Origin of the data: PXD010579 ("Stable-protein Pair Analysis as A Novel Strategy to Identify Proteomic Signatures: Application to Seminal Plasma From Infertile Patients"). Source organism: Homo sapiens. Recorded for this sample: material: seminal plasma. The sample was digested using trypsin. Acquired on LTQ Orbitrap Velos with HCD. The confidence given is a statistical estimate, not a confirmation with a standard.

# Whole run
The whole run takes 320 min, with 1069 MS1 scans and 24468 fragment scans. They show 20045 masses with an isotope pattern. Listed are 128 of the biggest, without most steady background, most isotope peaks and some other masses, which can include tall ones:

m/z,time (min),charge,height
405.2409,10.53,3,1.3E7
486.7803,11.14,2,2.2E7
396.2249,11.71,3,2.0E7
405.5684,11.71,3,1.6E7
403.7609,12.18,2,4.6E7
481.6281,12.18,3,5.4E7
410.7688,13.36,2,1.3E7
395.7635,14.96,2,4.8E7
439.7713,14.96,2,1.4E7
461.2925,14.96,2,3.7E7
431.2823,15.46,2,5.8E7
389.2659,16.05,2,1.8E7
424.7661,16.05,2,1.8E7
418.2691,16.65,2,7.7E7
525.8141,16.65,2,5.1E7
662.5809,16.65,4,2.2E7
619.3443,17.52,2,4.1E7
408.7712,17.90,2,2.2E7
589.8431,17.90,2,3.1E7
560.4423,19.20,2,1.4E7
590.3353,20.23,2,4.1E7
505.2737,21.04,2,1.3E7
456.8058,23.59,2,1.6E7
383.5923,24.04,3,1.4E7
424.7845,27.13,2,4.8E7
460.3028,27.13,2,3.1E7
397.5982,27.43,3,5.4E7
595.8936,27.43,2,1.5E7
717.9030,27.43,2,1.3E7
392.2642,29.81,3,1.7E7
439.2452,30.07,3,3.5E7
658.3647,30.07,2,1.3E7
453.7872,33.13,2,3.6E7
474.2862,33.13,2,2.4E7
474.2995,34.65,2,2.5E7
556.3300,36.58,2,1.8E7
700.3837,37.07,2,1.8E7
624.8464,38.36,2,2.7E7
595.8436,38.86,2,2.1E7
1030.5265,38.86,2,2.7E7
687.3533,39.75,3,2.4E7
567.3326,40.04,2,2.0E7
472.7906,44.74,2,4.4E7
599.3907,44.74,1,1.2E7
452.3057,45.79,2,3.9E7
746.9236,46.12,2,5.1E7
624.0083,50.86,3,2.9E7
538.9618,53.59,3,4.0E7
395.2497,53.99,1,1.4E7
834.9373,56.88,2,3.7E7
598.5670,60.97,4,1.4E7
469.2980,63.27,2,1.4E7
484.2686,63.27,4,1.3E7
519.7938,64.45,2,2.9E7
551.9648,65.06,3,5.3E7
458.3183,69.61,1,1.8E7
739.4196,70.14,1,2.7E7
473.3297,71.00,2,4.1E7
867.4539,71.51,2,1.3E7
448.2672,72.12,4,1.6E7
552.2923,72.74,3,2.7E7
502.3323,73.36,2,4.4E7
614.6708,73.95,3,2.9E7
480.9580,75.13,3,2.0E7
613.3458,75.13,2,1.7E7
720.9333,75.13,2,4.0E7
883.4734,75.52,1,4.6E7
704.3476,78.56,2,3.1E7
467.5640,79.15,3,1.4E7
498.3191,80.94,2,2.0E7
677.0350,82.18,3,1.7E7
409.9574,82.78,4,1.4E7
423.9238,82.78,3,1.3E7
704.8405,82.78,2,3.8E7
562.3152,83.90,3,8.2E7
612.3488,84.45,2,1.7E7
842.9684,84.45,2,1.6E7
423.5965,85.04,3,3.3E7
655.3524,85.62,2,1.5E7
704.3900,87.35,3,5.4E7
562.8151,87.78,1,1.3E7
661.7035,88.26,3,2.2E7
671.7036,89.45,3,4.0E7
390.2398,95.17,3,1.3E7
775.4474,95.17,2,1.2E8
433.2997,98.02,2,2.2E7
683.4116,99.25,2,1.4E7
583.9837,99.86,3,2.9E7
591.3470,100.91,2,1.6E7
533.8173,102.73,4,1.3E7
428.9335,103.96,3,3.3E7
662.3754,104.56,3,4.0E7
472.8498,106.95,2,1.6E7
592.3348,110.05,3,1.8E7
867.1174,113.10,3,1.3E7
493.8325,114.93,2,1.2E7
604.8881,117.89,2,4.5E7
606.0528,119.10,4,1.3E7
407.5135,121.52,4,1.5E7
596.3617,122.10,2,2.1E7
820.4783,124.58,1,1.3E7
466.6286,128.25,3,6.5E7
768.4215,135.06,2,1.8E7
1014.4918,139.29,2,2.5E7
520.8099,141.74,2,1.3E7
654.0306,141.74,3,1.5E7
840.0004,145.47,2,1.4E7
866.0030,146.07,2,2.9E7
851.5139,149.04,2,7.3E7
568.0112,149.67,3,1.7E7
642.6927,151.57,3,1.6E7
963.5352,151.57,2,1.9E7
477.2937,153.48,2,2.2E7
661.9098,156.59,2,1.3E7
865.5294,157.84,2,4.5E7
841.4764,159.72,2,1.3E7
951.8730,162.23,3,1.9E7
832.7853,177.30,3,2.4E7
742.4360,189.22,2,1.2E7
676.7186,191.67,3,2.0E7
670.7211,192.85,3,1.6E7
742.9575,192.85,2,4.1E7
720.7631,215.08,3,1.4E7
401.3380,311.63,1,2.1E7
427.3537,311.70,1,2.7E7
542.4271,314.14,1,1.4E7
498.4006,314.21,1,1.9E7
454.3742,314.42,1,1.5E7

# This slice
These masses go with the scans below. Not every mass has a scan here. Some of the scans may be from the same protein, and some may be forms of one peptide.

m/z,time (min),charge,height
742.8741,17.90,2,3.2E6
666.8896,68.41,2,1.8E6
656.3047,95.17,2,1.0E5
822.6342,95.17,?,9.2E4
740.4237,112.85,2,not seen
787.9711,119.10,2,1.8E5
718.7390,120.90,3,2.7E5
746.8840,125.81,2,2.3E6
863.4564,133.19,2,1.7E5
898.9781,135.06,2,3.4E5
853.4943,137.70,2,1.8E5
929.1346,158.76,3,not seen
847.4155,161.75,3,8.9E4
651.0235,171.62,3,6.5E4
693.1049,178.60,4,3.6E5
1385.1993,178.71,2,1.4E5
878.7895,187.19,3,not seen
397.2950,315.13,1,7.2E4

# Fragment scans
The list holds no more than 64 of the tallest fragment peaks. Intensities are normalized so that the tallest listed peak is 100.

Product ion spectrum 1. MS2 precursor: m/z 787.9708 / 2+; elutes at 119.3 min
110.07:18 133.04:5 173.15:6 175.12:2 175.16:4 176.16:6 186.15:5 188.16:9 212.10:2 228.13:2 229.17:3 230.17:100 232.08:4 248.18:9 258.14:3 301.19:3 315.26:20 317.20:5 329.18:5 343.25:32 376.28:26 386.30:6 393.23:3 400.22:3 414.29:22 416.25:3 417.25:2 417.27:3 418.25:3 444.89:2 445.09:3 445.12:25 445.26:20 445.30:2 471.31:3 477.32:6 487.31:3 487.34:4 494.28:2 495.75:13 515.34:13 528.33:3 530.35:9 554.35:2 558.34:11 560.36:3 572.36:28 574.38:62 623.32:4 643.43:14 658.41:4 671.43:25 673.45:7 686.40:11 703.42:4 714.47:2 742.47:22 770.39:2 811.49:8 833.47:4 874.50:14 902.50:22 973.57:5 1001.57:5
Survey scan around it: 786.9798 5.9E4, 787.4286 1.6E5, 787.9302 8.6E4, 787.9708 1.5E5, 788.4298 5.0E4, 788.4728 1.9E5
Annotated peaks:
  376.28 y1
  477.32 y2
  574.38 y3
  673.45 y4
  833.47 y5
  417.25 y5^2
  343.25 b1
  414.29 b2
  515.34 b3
  572.36 b4
  671.43 b5
  742.47 b6
  902.50 b7
  1001.57 b8
  554.35 b4-H2O
  315.26 a1
  386.30 a2
  487.34 a3
  643.43 a5
  714.47 a6
  874.50 a7
  973.57 a8
  228.13 GVA internal
  232.08 AC[Carbamidomethyl] internal
  258.14 TGV internal
  329.18 ATGV internal
  133.04 immonium C(cam)
  230.17 tag ion
Leading candidate: [TMT6plex]-LATGVAC[Carbamidomethyl]VPTK[TMT6plex] [99%]
Source protein: Mucin-6 (MUC6, Q6W4X9)

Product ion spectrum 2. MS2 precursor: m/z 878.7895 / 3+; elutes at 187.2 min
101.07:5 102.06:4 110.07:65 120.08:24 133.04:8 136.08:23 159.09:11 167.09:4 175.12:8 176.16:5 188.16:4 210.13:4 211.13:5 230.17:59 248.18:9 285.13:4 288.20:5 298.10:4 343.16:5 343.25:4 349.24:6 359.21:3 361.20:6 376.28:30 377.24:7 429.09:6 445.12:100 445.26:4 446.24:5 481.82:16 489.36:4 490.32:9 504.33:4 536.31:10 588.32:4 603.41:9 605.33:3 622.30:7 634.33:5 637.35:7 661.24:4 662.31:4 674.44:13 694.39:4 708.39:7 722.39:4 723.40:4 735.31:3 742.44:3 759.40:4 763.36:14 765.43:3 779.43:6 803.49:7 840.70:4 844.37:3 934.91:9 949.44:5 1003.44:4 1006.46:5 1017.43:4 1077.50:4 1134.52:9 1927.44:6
Annotated peaks:
  175.12 y1
  1017.43 y8
  377.24 b1
  490.32 b2
  603.41 b3
  674.44 b4
  803.49 b5
  349.24 a1
  101.07 immonium Q
  102.06 immonium E
  110.07 immonium H
  120.08 immonium F
  133.04 immonium C(cam)
  230.17 tag ion
Leading candidate: [TMT6plex]-FILAEQSTVINGITC[Carbamidomethyl]HC[Carbamidomethyl]INGR selected as M+2 [50%]; alternatively [TMT6plex]-FILAEQSTVIN[Deamidated]GITC[Carbamidomethyl]HC[Carbamidomethyl]INGR selected as M+1 [15%]
Source protein: Mucin-6 (MUC6, Q6W4X9), if the peptide is right

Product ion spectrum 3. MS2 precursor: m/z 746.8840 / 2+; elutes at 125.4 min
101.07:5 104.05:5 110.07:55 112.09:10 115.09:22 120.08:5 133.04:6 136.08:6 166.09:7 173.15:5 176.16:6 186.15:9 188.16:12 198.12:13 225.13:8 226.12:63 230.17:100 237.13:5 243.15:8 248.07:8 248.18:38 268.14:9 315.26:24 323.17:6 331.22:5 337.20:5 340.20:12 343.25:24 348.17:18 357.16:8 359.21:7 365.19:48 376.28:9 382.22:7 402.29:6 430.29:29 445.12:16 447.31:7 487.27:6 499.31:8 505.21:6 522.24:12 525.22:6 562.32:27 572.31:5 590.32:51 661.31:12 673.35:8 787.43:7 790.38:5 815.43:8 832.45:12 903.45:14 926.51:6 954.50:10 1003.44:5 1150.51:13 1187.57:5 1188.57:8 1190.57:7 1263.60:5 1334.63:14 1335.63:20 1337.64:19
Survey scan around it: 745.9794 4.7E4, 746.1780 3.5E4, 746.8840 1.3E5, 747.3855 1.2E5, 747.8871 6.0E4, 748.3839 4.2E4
Annotated peaks:
  166.09 y1
  522.24 y4
  903.45 y7
  1150.51 y9
  343.25 b1
  430.29 b2
  590.32 b3
  815.43 b5
  505.21 y4-NH3
  661.31 y5-NH3
  572.31 b3-H2O
  954.50 b6-NH3
  315.26 a1
  402.29 a2
  562.32 a3
  787.43 a5
  357.16 PQM internal
  382.22 PQR internal
  101.07 immonium Q
  104.05 immonium M
  112.09 immonium R-NH3
  120.08 immonium F
  133.04 immonium C(cam)
  230.17 tag ion
Leading candidate: [TMT6plex]-LSC[Carbamidomethyl]PQRPQMF [99%]
Source protein: Mucin-6 (MUC6, Q6W4X9)

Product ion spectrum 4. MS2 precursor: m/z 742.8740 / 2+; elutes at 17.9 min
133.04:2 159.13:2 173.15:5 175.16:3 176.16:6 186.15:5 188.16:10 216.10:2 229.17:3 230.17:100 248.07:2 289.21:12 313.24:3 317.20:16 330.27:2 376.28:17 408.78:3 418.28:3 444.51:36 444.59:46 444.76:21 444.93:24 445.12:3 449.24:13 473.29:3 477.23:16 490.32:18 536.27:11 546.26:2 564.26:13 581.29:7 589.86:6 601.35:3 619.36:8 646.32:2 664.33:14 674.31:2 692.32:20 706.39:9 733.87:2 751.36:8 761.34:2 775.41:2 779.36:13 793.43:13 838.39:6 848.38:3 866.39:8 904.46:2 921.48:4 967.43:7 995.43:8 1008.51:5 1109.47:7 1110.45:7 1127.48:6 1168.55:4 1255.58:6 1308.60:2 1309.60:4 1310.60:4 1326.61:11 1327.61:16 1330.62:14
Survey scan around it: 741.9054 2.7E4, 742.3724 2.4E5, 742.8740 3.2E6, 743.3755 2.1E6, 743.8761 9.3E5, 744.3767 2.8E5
Annotated peaks:
  376.28 y1
  490.32 y2
  619.36 y3
  706.39 y4
  793.43 y5
  921.48 y6
  1008.51 y7
  1168.55 y8
  317.20 b1
  477.23 b2
  564.26 b3
  692.32 b4
  779.36 b5
  866.39 b6
  995.43 b7
  1109.47 b8
  473.29 y2-NH3
  601.35 y3-H2O
  775.41 y5-H2O
  904.46 y6-NH3
  546.26 b3-H2O
  674.31 b4-H2O
  761.34 b5-H2O
  848.38 b6-H2O
  289.21 a1
  449.24 a2
  536.27 a3
  664.33 a4
  751.36 a5
  838.39 a6
  967.43 a7
  733.87 parent-H2O^2
  133.04 immonium C(cam)
  230.17 tag ion
Leading candidate: [TMT6plex]-SC[Carbamidomethyl]SQSSENK[TMT6plex] [99%]
Source protein: Mucin-6 (MUC6, Q6W4X9)

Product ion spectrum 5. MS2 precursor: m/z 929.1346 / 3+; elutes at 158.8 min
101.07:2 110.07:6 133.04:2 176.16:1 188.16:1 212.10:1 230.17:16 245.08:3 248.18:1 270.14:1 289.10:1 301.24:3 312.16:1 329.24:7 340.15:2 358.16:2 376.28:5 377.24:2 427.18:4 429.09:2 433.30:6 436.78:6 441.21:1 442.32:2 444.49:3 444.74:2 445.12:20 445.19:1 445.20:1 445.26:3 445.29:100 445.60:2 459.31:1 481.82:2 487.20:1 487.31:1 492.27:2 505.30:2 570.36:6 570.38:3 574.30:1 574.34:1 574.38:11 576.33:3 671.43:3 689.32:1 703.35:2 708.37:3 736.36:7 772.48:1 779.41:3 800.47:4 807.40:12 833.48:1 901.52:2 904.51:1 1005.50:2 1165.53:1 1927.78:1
Compared with scan 1, the neutral mass is about 1210.45 Da heavier. The peaks in common include scan 1's y1, y3 and y5.
Annotated peaks:
  376.28 y1
  574.38 y3
  833.48 y5
  904.51 y6
  377.24 b1
  505.30 b3
  576.33 b4
  736.36 b5
  807.40 b6
  1005.50 b8
  1165.53 b9
  459.31 y2-H2O
  708.37 a5
  779.41 a6
  101.07 immonium Q
  133.04 immonium C(cam)
  230.17 tag ion
Leading candidate: [TMT6plex]-FGAAC[Carbamidomethyl]APTC[Carbamidomethyl]QM[Oxidation]LATGVAC[Carbamidomethyl]VPTK[TMT6plex] [99%]
Source protein: Mucin-6 (MUC6, Q6W4X9)

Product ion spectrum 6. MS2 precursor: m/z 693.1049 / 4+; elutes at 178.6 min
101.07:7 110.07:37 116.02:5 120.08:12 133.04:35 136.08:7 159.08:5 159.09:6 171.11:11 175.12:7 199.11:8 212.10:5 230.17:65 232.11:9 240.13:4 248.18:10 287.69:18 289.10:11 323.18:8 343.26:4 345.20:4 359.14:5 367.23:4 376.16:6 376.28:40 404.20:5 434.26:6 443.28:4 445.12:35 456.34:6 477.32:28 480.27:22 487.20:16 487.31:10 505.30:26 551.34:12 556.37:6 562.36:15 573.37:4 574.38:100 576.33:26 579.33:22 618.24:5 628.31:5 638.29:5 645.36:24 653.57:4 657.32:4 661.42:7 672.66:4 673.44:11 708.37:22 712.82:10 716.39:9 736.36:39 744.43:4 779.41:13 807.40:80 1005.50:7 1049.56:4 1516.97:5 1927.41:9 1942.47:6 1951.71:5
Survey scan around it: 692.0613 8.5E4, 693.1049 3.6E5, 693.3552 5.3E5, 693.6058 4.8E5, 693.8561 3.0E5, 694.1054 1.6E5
Relative to scan 5, the neutral mass is about 15.99 Da lighter. The peaks in common include scan 5's b3, b4, b5, b6, b8, y1 and y3.
Annotated peaks:
  376.28 y1
  477.32 y2
  574.38 y3
  287.69 y3^2
  673.44 y4
  434.26 b2
  505.30 b3
  576.33 b4
  736.36 b5
  807.40 b6
  1005.50 b8
  556.37 y3-H2O
  708.37 a5
  779.41 a6
  159.08 TG internal
  171.11 VA internal
  199.11 PT internal
  289.10 C[Carbamidomethyl]Q internal
  359.14 PTC[Carbamidomethyl] internal
  487.20 PTC[Carbamidomethyl]Q internal
  618.24 PTC[Carbamidomethyl]QM internal
  101.07 immonium Q
  120.08 immonium F
  133.04 immonium C(cam)
  230.17 tag ion
Leading candidate: [TMT6plex]-FGAAC[Carbamidomethyl]APTC[Carbamidomethyl]QMLATGVAC[Carbamidomethyl]VPTK[TMT6plex] [90%]
Source protein: Mucin-6 (MUC6, Q6W4X9)

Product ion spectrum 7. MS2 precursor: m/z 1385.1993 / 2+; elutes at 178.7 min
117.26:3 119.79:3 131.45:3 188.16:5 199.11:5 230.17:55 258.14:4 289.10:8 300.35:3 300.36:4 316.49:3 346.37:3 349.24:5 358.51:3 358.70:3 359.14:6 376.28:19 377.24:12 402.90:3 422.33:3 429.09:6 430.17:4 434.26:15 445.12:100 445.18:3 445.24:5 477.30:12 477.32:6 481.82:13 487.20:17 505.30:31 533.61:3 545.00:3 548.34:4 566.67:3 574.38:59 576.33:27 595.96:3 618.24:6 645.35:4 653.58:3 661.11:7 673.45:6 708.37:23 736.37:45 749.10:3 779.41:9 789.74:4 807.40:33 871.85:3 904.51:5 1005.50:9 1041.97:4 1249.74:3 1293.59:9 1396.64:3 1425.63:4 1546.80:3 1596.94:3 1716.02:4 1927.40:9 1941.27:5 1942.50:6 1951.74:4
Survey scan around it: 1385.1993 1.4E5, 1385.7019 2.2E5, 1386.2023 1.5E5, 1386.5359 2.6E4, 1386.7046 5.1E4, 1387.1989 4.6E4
The same neutral mass as scan 6, at another charge and at about the same time. Shared peaks include scan 6's b4, b5, b6, b8, y1, y2, y3 and y4.
Annotated peaks:
  376.28 y1
  477.32 y2
  574.38 y3
  673.45 y4
  904.51 y6
  377.24 b1
  434.26 b2
  505.30 b3
  576.33 b4
  736.37 b5
  807.40 b6
  1005.50 b8
  1293.59 b10
  349.24 a1
  477.30 a3
  548.34 a4
  708.37 a5
  779.41 a6
  199.11 PT internal
  258.14 TGV internal
  289.10 C[Carbamidomethyl]Q internal
  359.14 PTC[Carbamidomethyl] internal
  430.17 C[Carbamidomethyl]APT internal
  487.20 PTC[Carbamidomethyl]Q internal
  618.24 PTC[Carbamidomethyl]QM internal
  230.17 tag ion
Leading candidate: [TMT6plex]-FGAAC[Carbamidomethyl]APTC[Carbamidomethyl]QMLATGVAC[Carbamidomethyl]VPTK[TMT6plex] [99%]
Source protein: Mucin-6 (MUC6, Q6W4X9)

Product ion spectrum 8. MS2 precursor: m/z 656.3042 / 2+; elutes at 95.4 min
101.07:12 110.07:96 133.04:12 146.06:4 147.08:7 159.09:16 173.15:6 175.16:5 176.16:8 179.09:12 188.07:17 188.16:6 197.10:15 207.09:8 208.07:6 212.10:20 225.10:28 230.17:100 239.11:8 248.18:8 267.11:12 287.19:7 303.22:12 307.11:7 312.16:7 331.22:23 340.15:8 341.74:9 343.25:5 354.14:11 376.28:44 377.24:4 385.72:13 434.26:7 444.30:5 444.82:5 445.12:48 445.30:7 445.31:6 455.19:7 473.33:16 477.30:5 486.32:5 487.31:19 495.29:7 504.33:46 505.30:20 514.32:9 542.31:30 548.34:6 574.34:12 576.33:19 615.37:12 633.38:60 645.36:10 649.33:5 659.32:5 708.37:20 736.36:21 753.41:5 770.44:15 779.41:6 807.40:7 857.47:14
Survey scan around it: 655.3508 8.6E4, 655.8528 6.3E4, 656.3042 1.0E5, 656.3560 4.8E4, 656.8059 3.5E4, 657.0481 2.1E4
Against scan 7, the neutral mass is about 1457.79 Da lighter. The peaks in common include that scan's b1, b2, b3, b4, b5 and b6.
Annotated peaks:
  147.08 y1
  307.11 y2
  377.24 b1
  434.26 b2
  505.30 b3
  576.33 b4
  736.36 b5
  807.40 b6
  477.30 a3
  548.34 a4
  708.37 a5
  779.41 a6
  101.07 immonium Q
  133.04 immonium C(cam)
  230.17 tag ion
Leading candidate: [TMT6plex]-FGAAC[Carbamidomethyl]APTC[Carbamidomethyl]Q [90%]
Source protein: Mucin-6 (MUC6, Q6W4X9)

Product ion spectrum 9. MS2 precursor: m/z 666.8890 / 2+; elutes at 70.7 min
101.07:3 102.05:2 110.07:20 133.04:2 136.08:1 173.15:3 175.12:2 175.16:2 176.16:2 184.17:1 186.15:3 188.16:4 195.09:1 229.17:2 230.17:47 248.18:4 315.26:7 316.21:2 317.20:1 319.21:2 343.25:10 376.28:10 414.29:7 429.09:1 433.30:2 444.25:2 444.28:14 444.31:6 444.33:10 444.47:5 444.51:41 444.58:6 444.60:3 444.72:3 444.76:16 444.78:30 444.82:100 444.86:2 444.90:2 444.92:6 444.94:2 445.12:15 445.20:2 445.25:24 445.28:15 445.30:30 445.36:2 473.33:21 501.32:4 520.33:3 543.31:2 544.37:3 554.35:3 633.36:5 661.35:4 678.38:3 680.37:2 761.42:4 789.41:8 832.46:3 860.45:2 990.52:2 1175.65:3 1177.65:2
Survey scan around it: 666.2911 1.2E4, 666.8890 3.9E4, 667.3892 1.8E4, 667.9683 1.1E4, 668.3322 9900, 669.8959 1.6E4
Annotated peaks:
  376.28 y1
  473.33 y2
  544.37 y3
  832.46 y5
  990.52 y7
  343.25 b1
  414.29 b2
  501.32 b3
  661.35 b4
  789.41 b5
  860.45 b6
  315.26 a1
  633.36 a4
  761.42 a5
  101.07 immonium Q
  133.04 immonium C(cam)
  230.17 tag ion
Leading candidate: [TMT6plex]-LASC[Carbamidomethyl]QAPK[TMT6plex] [90%]
Source protein: Mucin-6 (MUC6, Q6W4X9)

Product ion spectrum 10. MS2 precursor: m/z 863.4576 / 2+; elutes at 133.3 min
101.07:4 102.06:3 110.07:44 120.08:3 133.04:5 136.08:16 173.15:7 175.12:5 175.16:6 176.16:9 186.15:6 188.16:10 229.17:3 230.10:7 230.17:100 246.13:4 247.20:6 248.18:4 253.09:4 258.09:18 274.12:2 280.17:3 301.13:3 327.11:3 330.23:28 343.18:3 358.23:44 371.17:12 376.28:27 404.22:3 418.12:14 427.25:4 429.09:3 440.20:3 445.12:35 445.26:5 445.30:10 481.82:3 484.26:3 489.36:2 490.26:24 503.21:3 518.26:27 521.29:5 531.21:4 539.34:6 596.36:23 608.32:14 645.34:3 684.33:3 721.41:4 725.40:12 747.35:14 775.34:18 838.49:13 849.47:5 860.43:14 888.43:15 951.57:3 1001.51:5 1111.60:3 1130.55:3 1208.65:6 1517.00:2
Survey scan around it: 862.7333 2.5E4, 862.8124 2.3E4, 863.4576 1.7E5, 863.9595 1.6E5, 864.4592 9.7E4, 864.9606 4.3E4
Annotated peaks:
  376.28 y1
  539.34 y2
  596.36 y3
  725.40 y4
  838.49 y5
  951.57 y6
  1111.60 y7
  1208.65 y8
  358.23 b1
  518.26 b2
  775.34 b4
  888.43 b5
  1001.51 b6
  1130.55 b7
  330.23 a1
  490.26 a2
  747.35 a4
  860.43 a5
  371.17 PC[Carbamidomethyl]I internal
  418.12 C[Carbamidomethyl]PC[Carbamidomethyl] internal
  484.26 PC[Carbamidomethyl]IL internal
  531.21 C[Carbamidomethyl]PC[Carbamidomethyl]I internal
  101.07 immonium Q
  102.06 immonium E
  133.04 immonium C(cam)
  136.08 immonium Y
  230.17 tag ion
Leading candidate: [TMT6plex]-QC[Carbamidomethyl]PC[Carbamidomethyl]ILEGYK[TMT6plex] [99%]
Source protein: Mucin-6 (MUC6, Q6W4X9)

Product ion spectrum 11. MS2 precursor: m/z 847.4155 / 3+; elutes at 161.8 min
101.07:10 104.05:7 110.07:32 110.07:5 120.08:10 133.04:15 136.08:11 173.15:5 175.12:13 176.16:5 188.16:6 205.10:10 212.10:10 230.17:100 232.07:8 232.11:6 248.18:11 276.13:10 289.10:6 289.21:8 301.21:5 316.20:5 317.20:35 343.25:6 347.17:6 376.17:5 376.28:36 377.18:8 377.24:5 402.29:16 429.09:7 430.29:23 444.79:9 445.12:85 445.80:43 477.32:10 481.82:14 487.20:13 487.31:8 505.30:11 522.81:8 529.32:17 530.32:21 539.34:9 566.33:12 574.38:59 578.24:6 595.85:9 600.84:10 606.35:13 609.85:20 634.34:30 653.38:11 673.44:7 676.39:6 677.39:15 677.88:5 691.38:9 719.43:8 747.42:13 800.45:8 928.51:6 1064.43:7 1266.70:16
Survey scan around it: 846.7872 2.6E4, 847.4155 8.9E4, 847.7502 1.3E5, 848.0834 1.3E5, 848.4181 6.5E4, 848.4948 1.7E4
Against scan 7, this peptide measures about 229.16 Da lighter. The peaks in common include that scan's y1, y2, y3 and y4. Shifted by that mass: scan 7's b2 to 205.10, b3 to 276.13, b4 to 347.17, b6 to 578.24, b10 to 1064.43.
Annotated peaks:
  376.28 y1
  477.32 y2
  574.38 y3
  673.44 y4
  205.10 b2
  276.13 b3
  347.17 b4
  578.24 b6
  1064.43 b10
  101.07 immonium Q
  104.05 immonium M
  120.08 immonium F
  133.04 immonium C(cam)
  230.17 tag ion
Leading candidate: FGAAC[Carbamidomethyl]APTC[Carbamidomethyl]QMLATGVAC[Carbamidomethyl]VPTK[TMT6plex] [90%]
Source protein: Mucin-6 (MUC6, Q6W4X9)

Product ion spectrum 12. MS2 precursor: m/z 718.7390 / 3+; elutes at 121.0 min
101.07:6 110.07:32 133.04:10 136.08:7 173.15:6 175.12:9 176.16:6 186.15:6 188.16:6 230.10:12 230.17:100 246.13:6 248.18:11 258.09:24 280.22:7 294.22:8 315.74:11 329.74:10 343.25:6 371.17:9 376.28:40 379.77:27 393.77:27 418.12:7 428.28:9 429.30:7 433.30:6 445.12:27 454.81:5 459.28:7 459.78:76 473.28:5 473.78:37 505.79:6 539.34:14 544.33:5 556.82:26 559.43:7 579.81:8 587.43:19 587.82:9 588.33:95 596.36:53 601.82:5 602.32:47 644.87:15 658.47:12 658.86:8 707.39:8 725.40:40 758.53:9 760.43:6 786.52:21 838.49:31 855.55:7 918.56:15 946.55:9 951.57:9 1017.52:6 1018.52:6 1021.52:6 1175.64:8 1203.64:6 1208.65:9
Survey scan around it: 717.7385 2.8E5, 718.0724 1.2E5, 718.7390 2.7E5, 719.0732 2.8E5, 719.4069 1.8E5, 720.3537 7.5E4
Relative to scan 10, the neutral mass is about 428.29 Da heavier. Recurring here: that scan's y1, y2, y3, y4, y5, y6 and y8. Moved by the same mass: scan 10's b1 to 786.52 (b3 here), b2 to 946.55 (b4 here), b4 to 1203.64 (b6 here).
Annotated peaks:
  376.28 y1
  539.34 y2
  596.36 y3
  725.40 y4
  838.49 y5
  951.57 y6
  1208.65 y8
  587.43 b1
  294.22 b1^2
  658.47 b2
  329.74 b2^2
  786.52 b3
  393.77 b3^2
  946.55 b4
  473.78 b4^2
  1203.64 b6
  602.32 b6^2
  658.86 b7^2
  707.39 y4-H2O
  559.43 a1
  758.53 a3
  918.56 a4
  1175.64 a6
  371.17 PC[Carbamidomethyl]I internal
  418.12 C[Carbamidomethyl]PC[Carbamidomethyl] internal
  101.07 immonium Q
  133.04 immonium C(cam)
  136.08 immonium Y
  230.17 tag ion
Leading candidate: [TMT6plex]-K[TMT6plex]AQC[Carbamidomethyl]PC[Carbamidomethyl]ILEGYK[TMT6plex] [99%]
Source protein: Mucin-6 (MUC6, Q6W4X9)

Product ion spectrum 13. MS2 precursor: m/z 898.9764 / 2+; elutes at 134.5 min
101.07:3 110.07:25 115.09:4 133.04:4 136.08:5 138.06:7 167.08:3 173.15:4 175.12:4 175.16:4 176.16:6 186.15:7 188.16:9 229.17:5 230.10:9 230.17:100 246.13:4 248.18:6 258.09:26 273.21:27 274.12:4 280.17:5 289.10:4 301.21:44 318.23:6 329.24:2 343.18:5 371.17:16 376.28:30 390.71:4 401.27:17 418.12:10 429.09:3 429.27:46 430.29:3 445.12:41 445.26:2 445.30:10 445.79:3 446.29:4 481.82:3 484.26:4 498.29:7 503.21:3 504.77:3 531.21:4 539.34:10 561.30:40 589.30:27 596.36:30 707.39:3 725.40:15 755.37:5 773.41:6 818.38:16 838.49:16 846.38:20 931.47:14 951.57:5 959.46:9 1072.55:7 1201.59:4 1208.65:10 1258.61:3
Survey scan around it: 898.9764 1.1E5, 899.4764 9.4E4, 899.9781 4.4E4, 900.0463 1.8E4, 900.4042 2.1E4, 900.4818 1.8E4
Against scan 10, the neutral mass is about 71.04 Da heavier. Recurring here: that scan's y1, y2, y3, y4, y5, y6 and y8. Shifted by that mass: that scan's b1 to 429.27 (b2 here), b2 to 589.30 (b3 here), b4 to 846.38 (b5 here), b5 to 959.46 (b6 here), b6 to 1072.55 (b7 here).
Annotated peaks:
  376.28 y1
  539.34 y2
  596.36 y3
  725.40 y4
  838.49 y5
  951.57 y6
  1208.65 y8
  301.21 b1
  429.27 b2
  589.30 b3
  846.38 b5
  959.46 b6
  1072.55 b7
  1201.59 b8
  1258.61 b9
  707.39 y4-H2O
  273.21 a1
  401.27 a2
  561.30 a3
  818.38 a5
  931.47 a6
  230.10 C[Carbamidomethyl]P-CO internal
  246.13 C[Carbamidomethyl]I-CO internal
  258.09 C[Carbamidomethyl]P internal
  274.12 C[Carbamidomethyl]I internal
  289.10 QC[Carbamidomethyl] internal
  371.17 PC[Carbamidomethyl]I internal
  418.12 C[Carbamidomethyl]PC[Carbamidomethyl] internal
  484.26 PC[Carbamidomethyl]IL internal
  531.21 C[Carbamidomethyl]PC[Carbamidomethyl]I internal
  101.07 immonium Q
  133.04 immonium C(cam)
  136.08 immonium Y
  230.17 tag ion
Leading candidate: [TMT6plex]-AQC[Carbamidomethyl]PC[Carbamidomethyl]ILEGYK[TMT6plex] [99%]
Source protein: Mucin-6 (MUC6, Q6W4X9)

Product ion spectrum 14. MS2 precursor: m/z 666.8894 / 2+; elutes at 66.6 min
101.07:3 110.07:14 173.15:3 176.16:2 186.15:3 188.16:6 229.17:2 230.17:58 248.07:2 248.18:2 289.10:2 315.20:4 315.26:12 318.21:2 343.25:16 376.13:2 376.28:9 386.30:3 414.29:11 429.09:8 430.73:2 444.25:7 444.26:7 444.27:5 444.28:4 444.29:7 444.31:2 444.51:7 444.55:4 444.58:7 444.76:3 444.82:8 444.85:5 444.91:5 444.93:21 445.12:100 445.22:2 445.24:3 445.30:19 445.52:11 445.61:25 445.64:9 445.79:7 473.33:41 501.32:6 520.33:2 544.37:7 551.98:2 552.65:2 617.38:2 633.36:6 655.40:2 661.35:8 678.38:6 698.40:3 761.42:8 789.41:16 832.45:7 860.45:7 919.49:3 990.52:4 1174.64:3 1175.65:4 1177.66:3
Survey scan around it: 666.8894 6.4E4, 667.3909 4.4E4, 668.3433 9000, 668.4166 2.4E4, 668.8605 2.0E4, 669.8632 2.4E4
The same precursor as scan 9, but 4 min earlier. Recurring here: scan 9's b4, b5, b6, y1, y2, y3, y5 and y7.
Annotated peaks:
  376.28 y1
  473.33 y2
  544.37 y3
  832.45 y5
  919.49 y6
  990.52 y7
  343.25 b1
  414.29 b2
  501.32 b3
  661.35 b4
  789.41 b5
  860.45 b6
  655.40 y4-NH3
  315.26 a1
  386.30 a2
  633.36 a4
  761.42 a5
  376.13 SC[Carbamidomethyl]Q internal
  101.07 immonium Q
  230.17 tag ion
Leading candidate: [TMT6plex]-LASC[Carbamidomethyl]QAPK[TMT6plex] [99%]
Source protein: Mucin-6 (MUC6, Q6W4X9)

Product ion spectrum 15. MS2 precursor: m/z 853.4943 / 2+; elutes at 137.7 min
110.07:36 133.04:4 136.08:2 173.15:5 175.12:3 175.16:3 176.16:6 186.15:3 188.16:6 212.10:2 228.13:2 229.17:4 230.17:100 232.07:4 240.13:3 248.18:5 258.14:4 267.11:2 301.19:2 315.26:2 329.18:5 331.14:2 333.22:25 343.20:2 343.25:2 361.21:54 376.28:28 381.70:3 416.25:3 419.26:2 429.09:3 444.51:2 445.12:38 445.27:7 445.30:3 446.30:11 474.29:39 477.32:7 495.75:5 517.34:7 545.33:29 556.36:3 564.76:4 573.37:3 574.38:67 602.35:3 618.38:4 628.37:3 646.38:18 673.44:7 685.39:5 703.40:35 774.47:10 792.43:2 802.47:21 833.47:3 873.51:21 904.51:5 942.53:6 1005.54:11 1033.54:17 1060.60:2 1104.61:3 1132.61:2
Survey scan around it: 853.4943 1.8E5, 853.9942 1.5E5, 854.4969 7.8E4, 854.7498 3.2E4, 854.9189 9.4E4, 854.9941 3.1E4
Compared with scan 1, the neutral mass is about 131.05 Da heavier. Shared peaks include scan 1's y1, y2, y3, y4 and y5. Shifted by that mass: that scan's b1 to 474.29 (b2 here), b2 to 545.33 (b3 here), b3 to 646.38 (b4 here), b4 to 703.40 (b5 here), b5 to 802.47 (b6 here).
Annotated peaks:
  376.28 y1
  477.32 y2
  574.38 y3
  673.44 y4
  833.47 y5
  904.51 y6
  1060.60 y8
  361.21 b1
  474.29 b2
  545.33 b3
  646.38 b4
  703.40 b5
  802.47 b6
  873.51 b7
  1033.54 b8
  1132.61 b9
  556.36 y3-H2O
  628.37 b4-H2O
  685.39 b5-H2O
  333.22 a1
  446.30 a2
  517.34 a3
  618.38 a4
  774.47 a6
  1005.54 a8
  1104.61 a9
  228.13 GVA internal
  232.07 AC[Carbamidomethyl] internal
  240.13 TGV-H2O internal
  258.14 TGV internal
  329.18 ATGV internal
  331.14 VAC[Carbamidomethyl] internal
  343.20 LATG internal
  133.04 immonium C(cam)
  230.17 tag ion
Leading candidate: [TMT6plex]-MLATGVAC[Carbamidomethyl]VPTK[TMT6plex] [99%]
Source protein: Mucin-6 (MUC6, Q6W4X9)

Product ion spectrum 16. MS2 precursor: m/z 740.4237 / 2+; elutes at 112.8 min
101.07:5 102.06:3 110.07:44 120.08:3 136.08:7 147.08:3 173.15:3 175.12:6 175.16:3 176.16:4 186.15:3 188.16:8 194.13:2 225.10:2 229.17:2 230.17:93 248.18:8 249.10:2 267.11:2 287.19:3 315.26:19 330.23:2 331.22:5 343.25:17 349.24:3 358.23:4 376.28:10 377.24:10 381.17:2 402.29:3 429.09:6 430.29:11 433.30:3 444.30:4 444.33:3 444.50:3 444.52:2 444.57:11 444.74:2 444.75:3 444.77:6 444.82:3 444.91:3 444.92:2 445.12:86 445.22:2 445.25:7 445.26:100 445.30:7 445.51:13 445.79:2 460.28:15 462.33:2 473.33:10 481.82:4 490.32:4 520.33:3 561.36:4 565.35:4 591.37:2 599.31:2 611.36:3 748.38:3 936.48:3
Compared with scan 14, this peptide measures about 147.07 Da heavier. Shared peaks include that scan's y1 and y2. Moved by the same mass: that scan's b1 to 490.32 (b2 here), b2 to 561.36 (b3 here), b5 to 936.48 (b6 here).
Annotated peaks:
  376.28 y1
  473.33 y2
  377.24 b1
  490.32 b2
  561.36 b3
  936.48 b6
  349.24 a1
  462.33 a2
  101.07 immonium Q
  120.08 immonium F
  230.17 tag ion
Leading candidate: [TMT6plex]-FLASC[Carbamidomethyl]QAPK[TMT6plex] [60%]
Source protein: Mucin-6 (MUC6, Q6W4X9), if the peptide is right

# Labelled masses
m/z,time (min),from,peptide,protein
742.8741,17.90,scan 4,[TMT6plex]-SC[Carbamidomethyl]SQSSENK[TMT6plex],MUC6
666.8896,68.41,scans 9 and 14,[TMT6plex]-LASC[Carbamidomethyl]QAPK[TMT6plex],MUC6
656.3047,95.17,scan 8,[TMT6plex]-FGAAC[Carbamidomethyl]APTC[Carbamidomethyl]Q,MUC6
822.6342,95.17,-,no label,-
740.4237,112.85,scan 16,[TMT6plex]-FLASC[Carbamidomethyl]QAPK[TMT6plex] (uncertain),"MUC6, if the peptide is right"
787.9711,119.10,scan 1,[TMT6plex]-LATGVAC[Carbamidomethyl]VPTK[TMT6plex],MUC6
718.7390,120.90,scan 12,[TMT6plex]-K[TMT6plex]AQC[Carbamidomethyl]PC[Carbamidomethyl]ILEGYK[TMT6plex],MUC6
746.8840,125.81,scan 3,[TMT6plex]-LSC[Carbamidomethyl]PQRPQMF,MUC6
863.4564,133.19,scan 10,[TMT6plex]-QC[Carbamidomethyl]PC[Carbamidomethyl]ILEGYK[TMT6plex],MUC6
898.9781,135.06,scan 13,[TMT6plex]-AQC[Carbamidomethyl]PC[Carbamidomethyl]ILEGYK[TMT6plex],MUC6
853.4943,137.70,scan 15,[TMT6plex]-MLATGVAC[Carbamidomethyl]VPTK[TMT6plex],MUC6
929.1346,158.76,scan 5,[TMT6plex]-FGAAC[Carbamidomethyl]APTC[Carbamidomethyl]QM[Oxidation]LATGVAC[Carbamidomethyl]VPTK[TMT6plex],MUC6
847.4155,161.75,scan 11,FGAAC[Carbamidomethyl]APTC[Carbamidomethyl]QMLATGVAC[Carbamidomethyl]VPTK[TMT6plex],MUC6
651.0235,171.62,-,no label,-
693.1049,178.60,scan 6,[TMT6plex]-FGAAC[Carbamidomethyl]APTC[Carbamidomethyl]QMLATGVAC[Carbamidomethyl]VPTK[TMT6plex],MUC6
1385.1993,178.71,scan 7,[TMT6plex]-FGAAC[Carbamidomethyl]APTC[Carbamidomethyl]QMLATGVAC[Carbamidomethyl]VPTK[TMT6plex],MUC6
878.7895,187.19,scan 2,[TMT6plex]-FILAEQSTVINGITC[Carbamidomethyl]HC[Carbamidomethyl]INGR selected as M+2 (uncertain),"MUC6, if the peptide is right"
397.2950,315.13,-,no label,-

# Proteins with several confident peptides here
- Scans 1, 3, 4, 5, 6, 7, 8, 9, 10, 11, 12, 13, 14 and 15: 10 peptides of Mucin-6 (MUC6, Q6W4X9). These scans cover residues 718-729, 751-768 and 772-802 of its 2439 residues. Scans 2 and 16 may belong here too.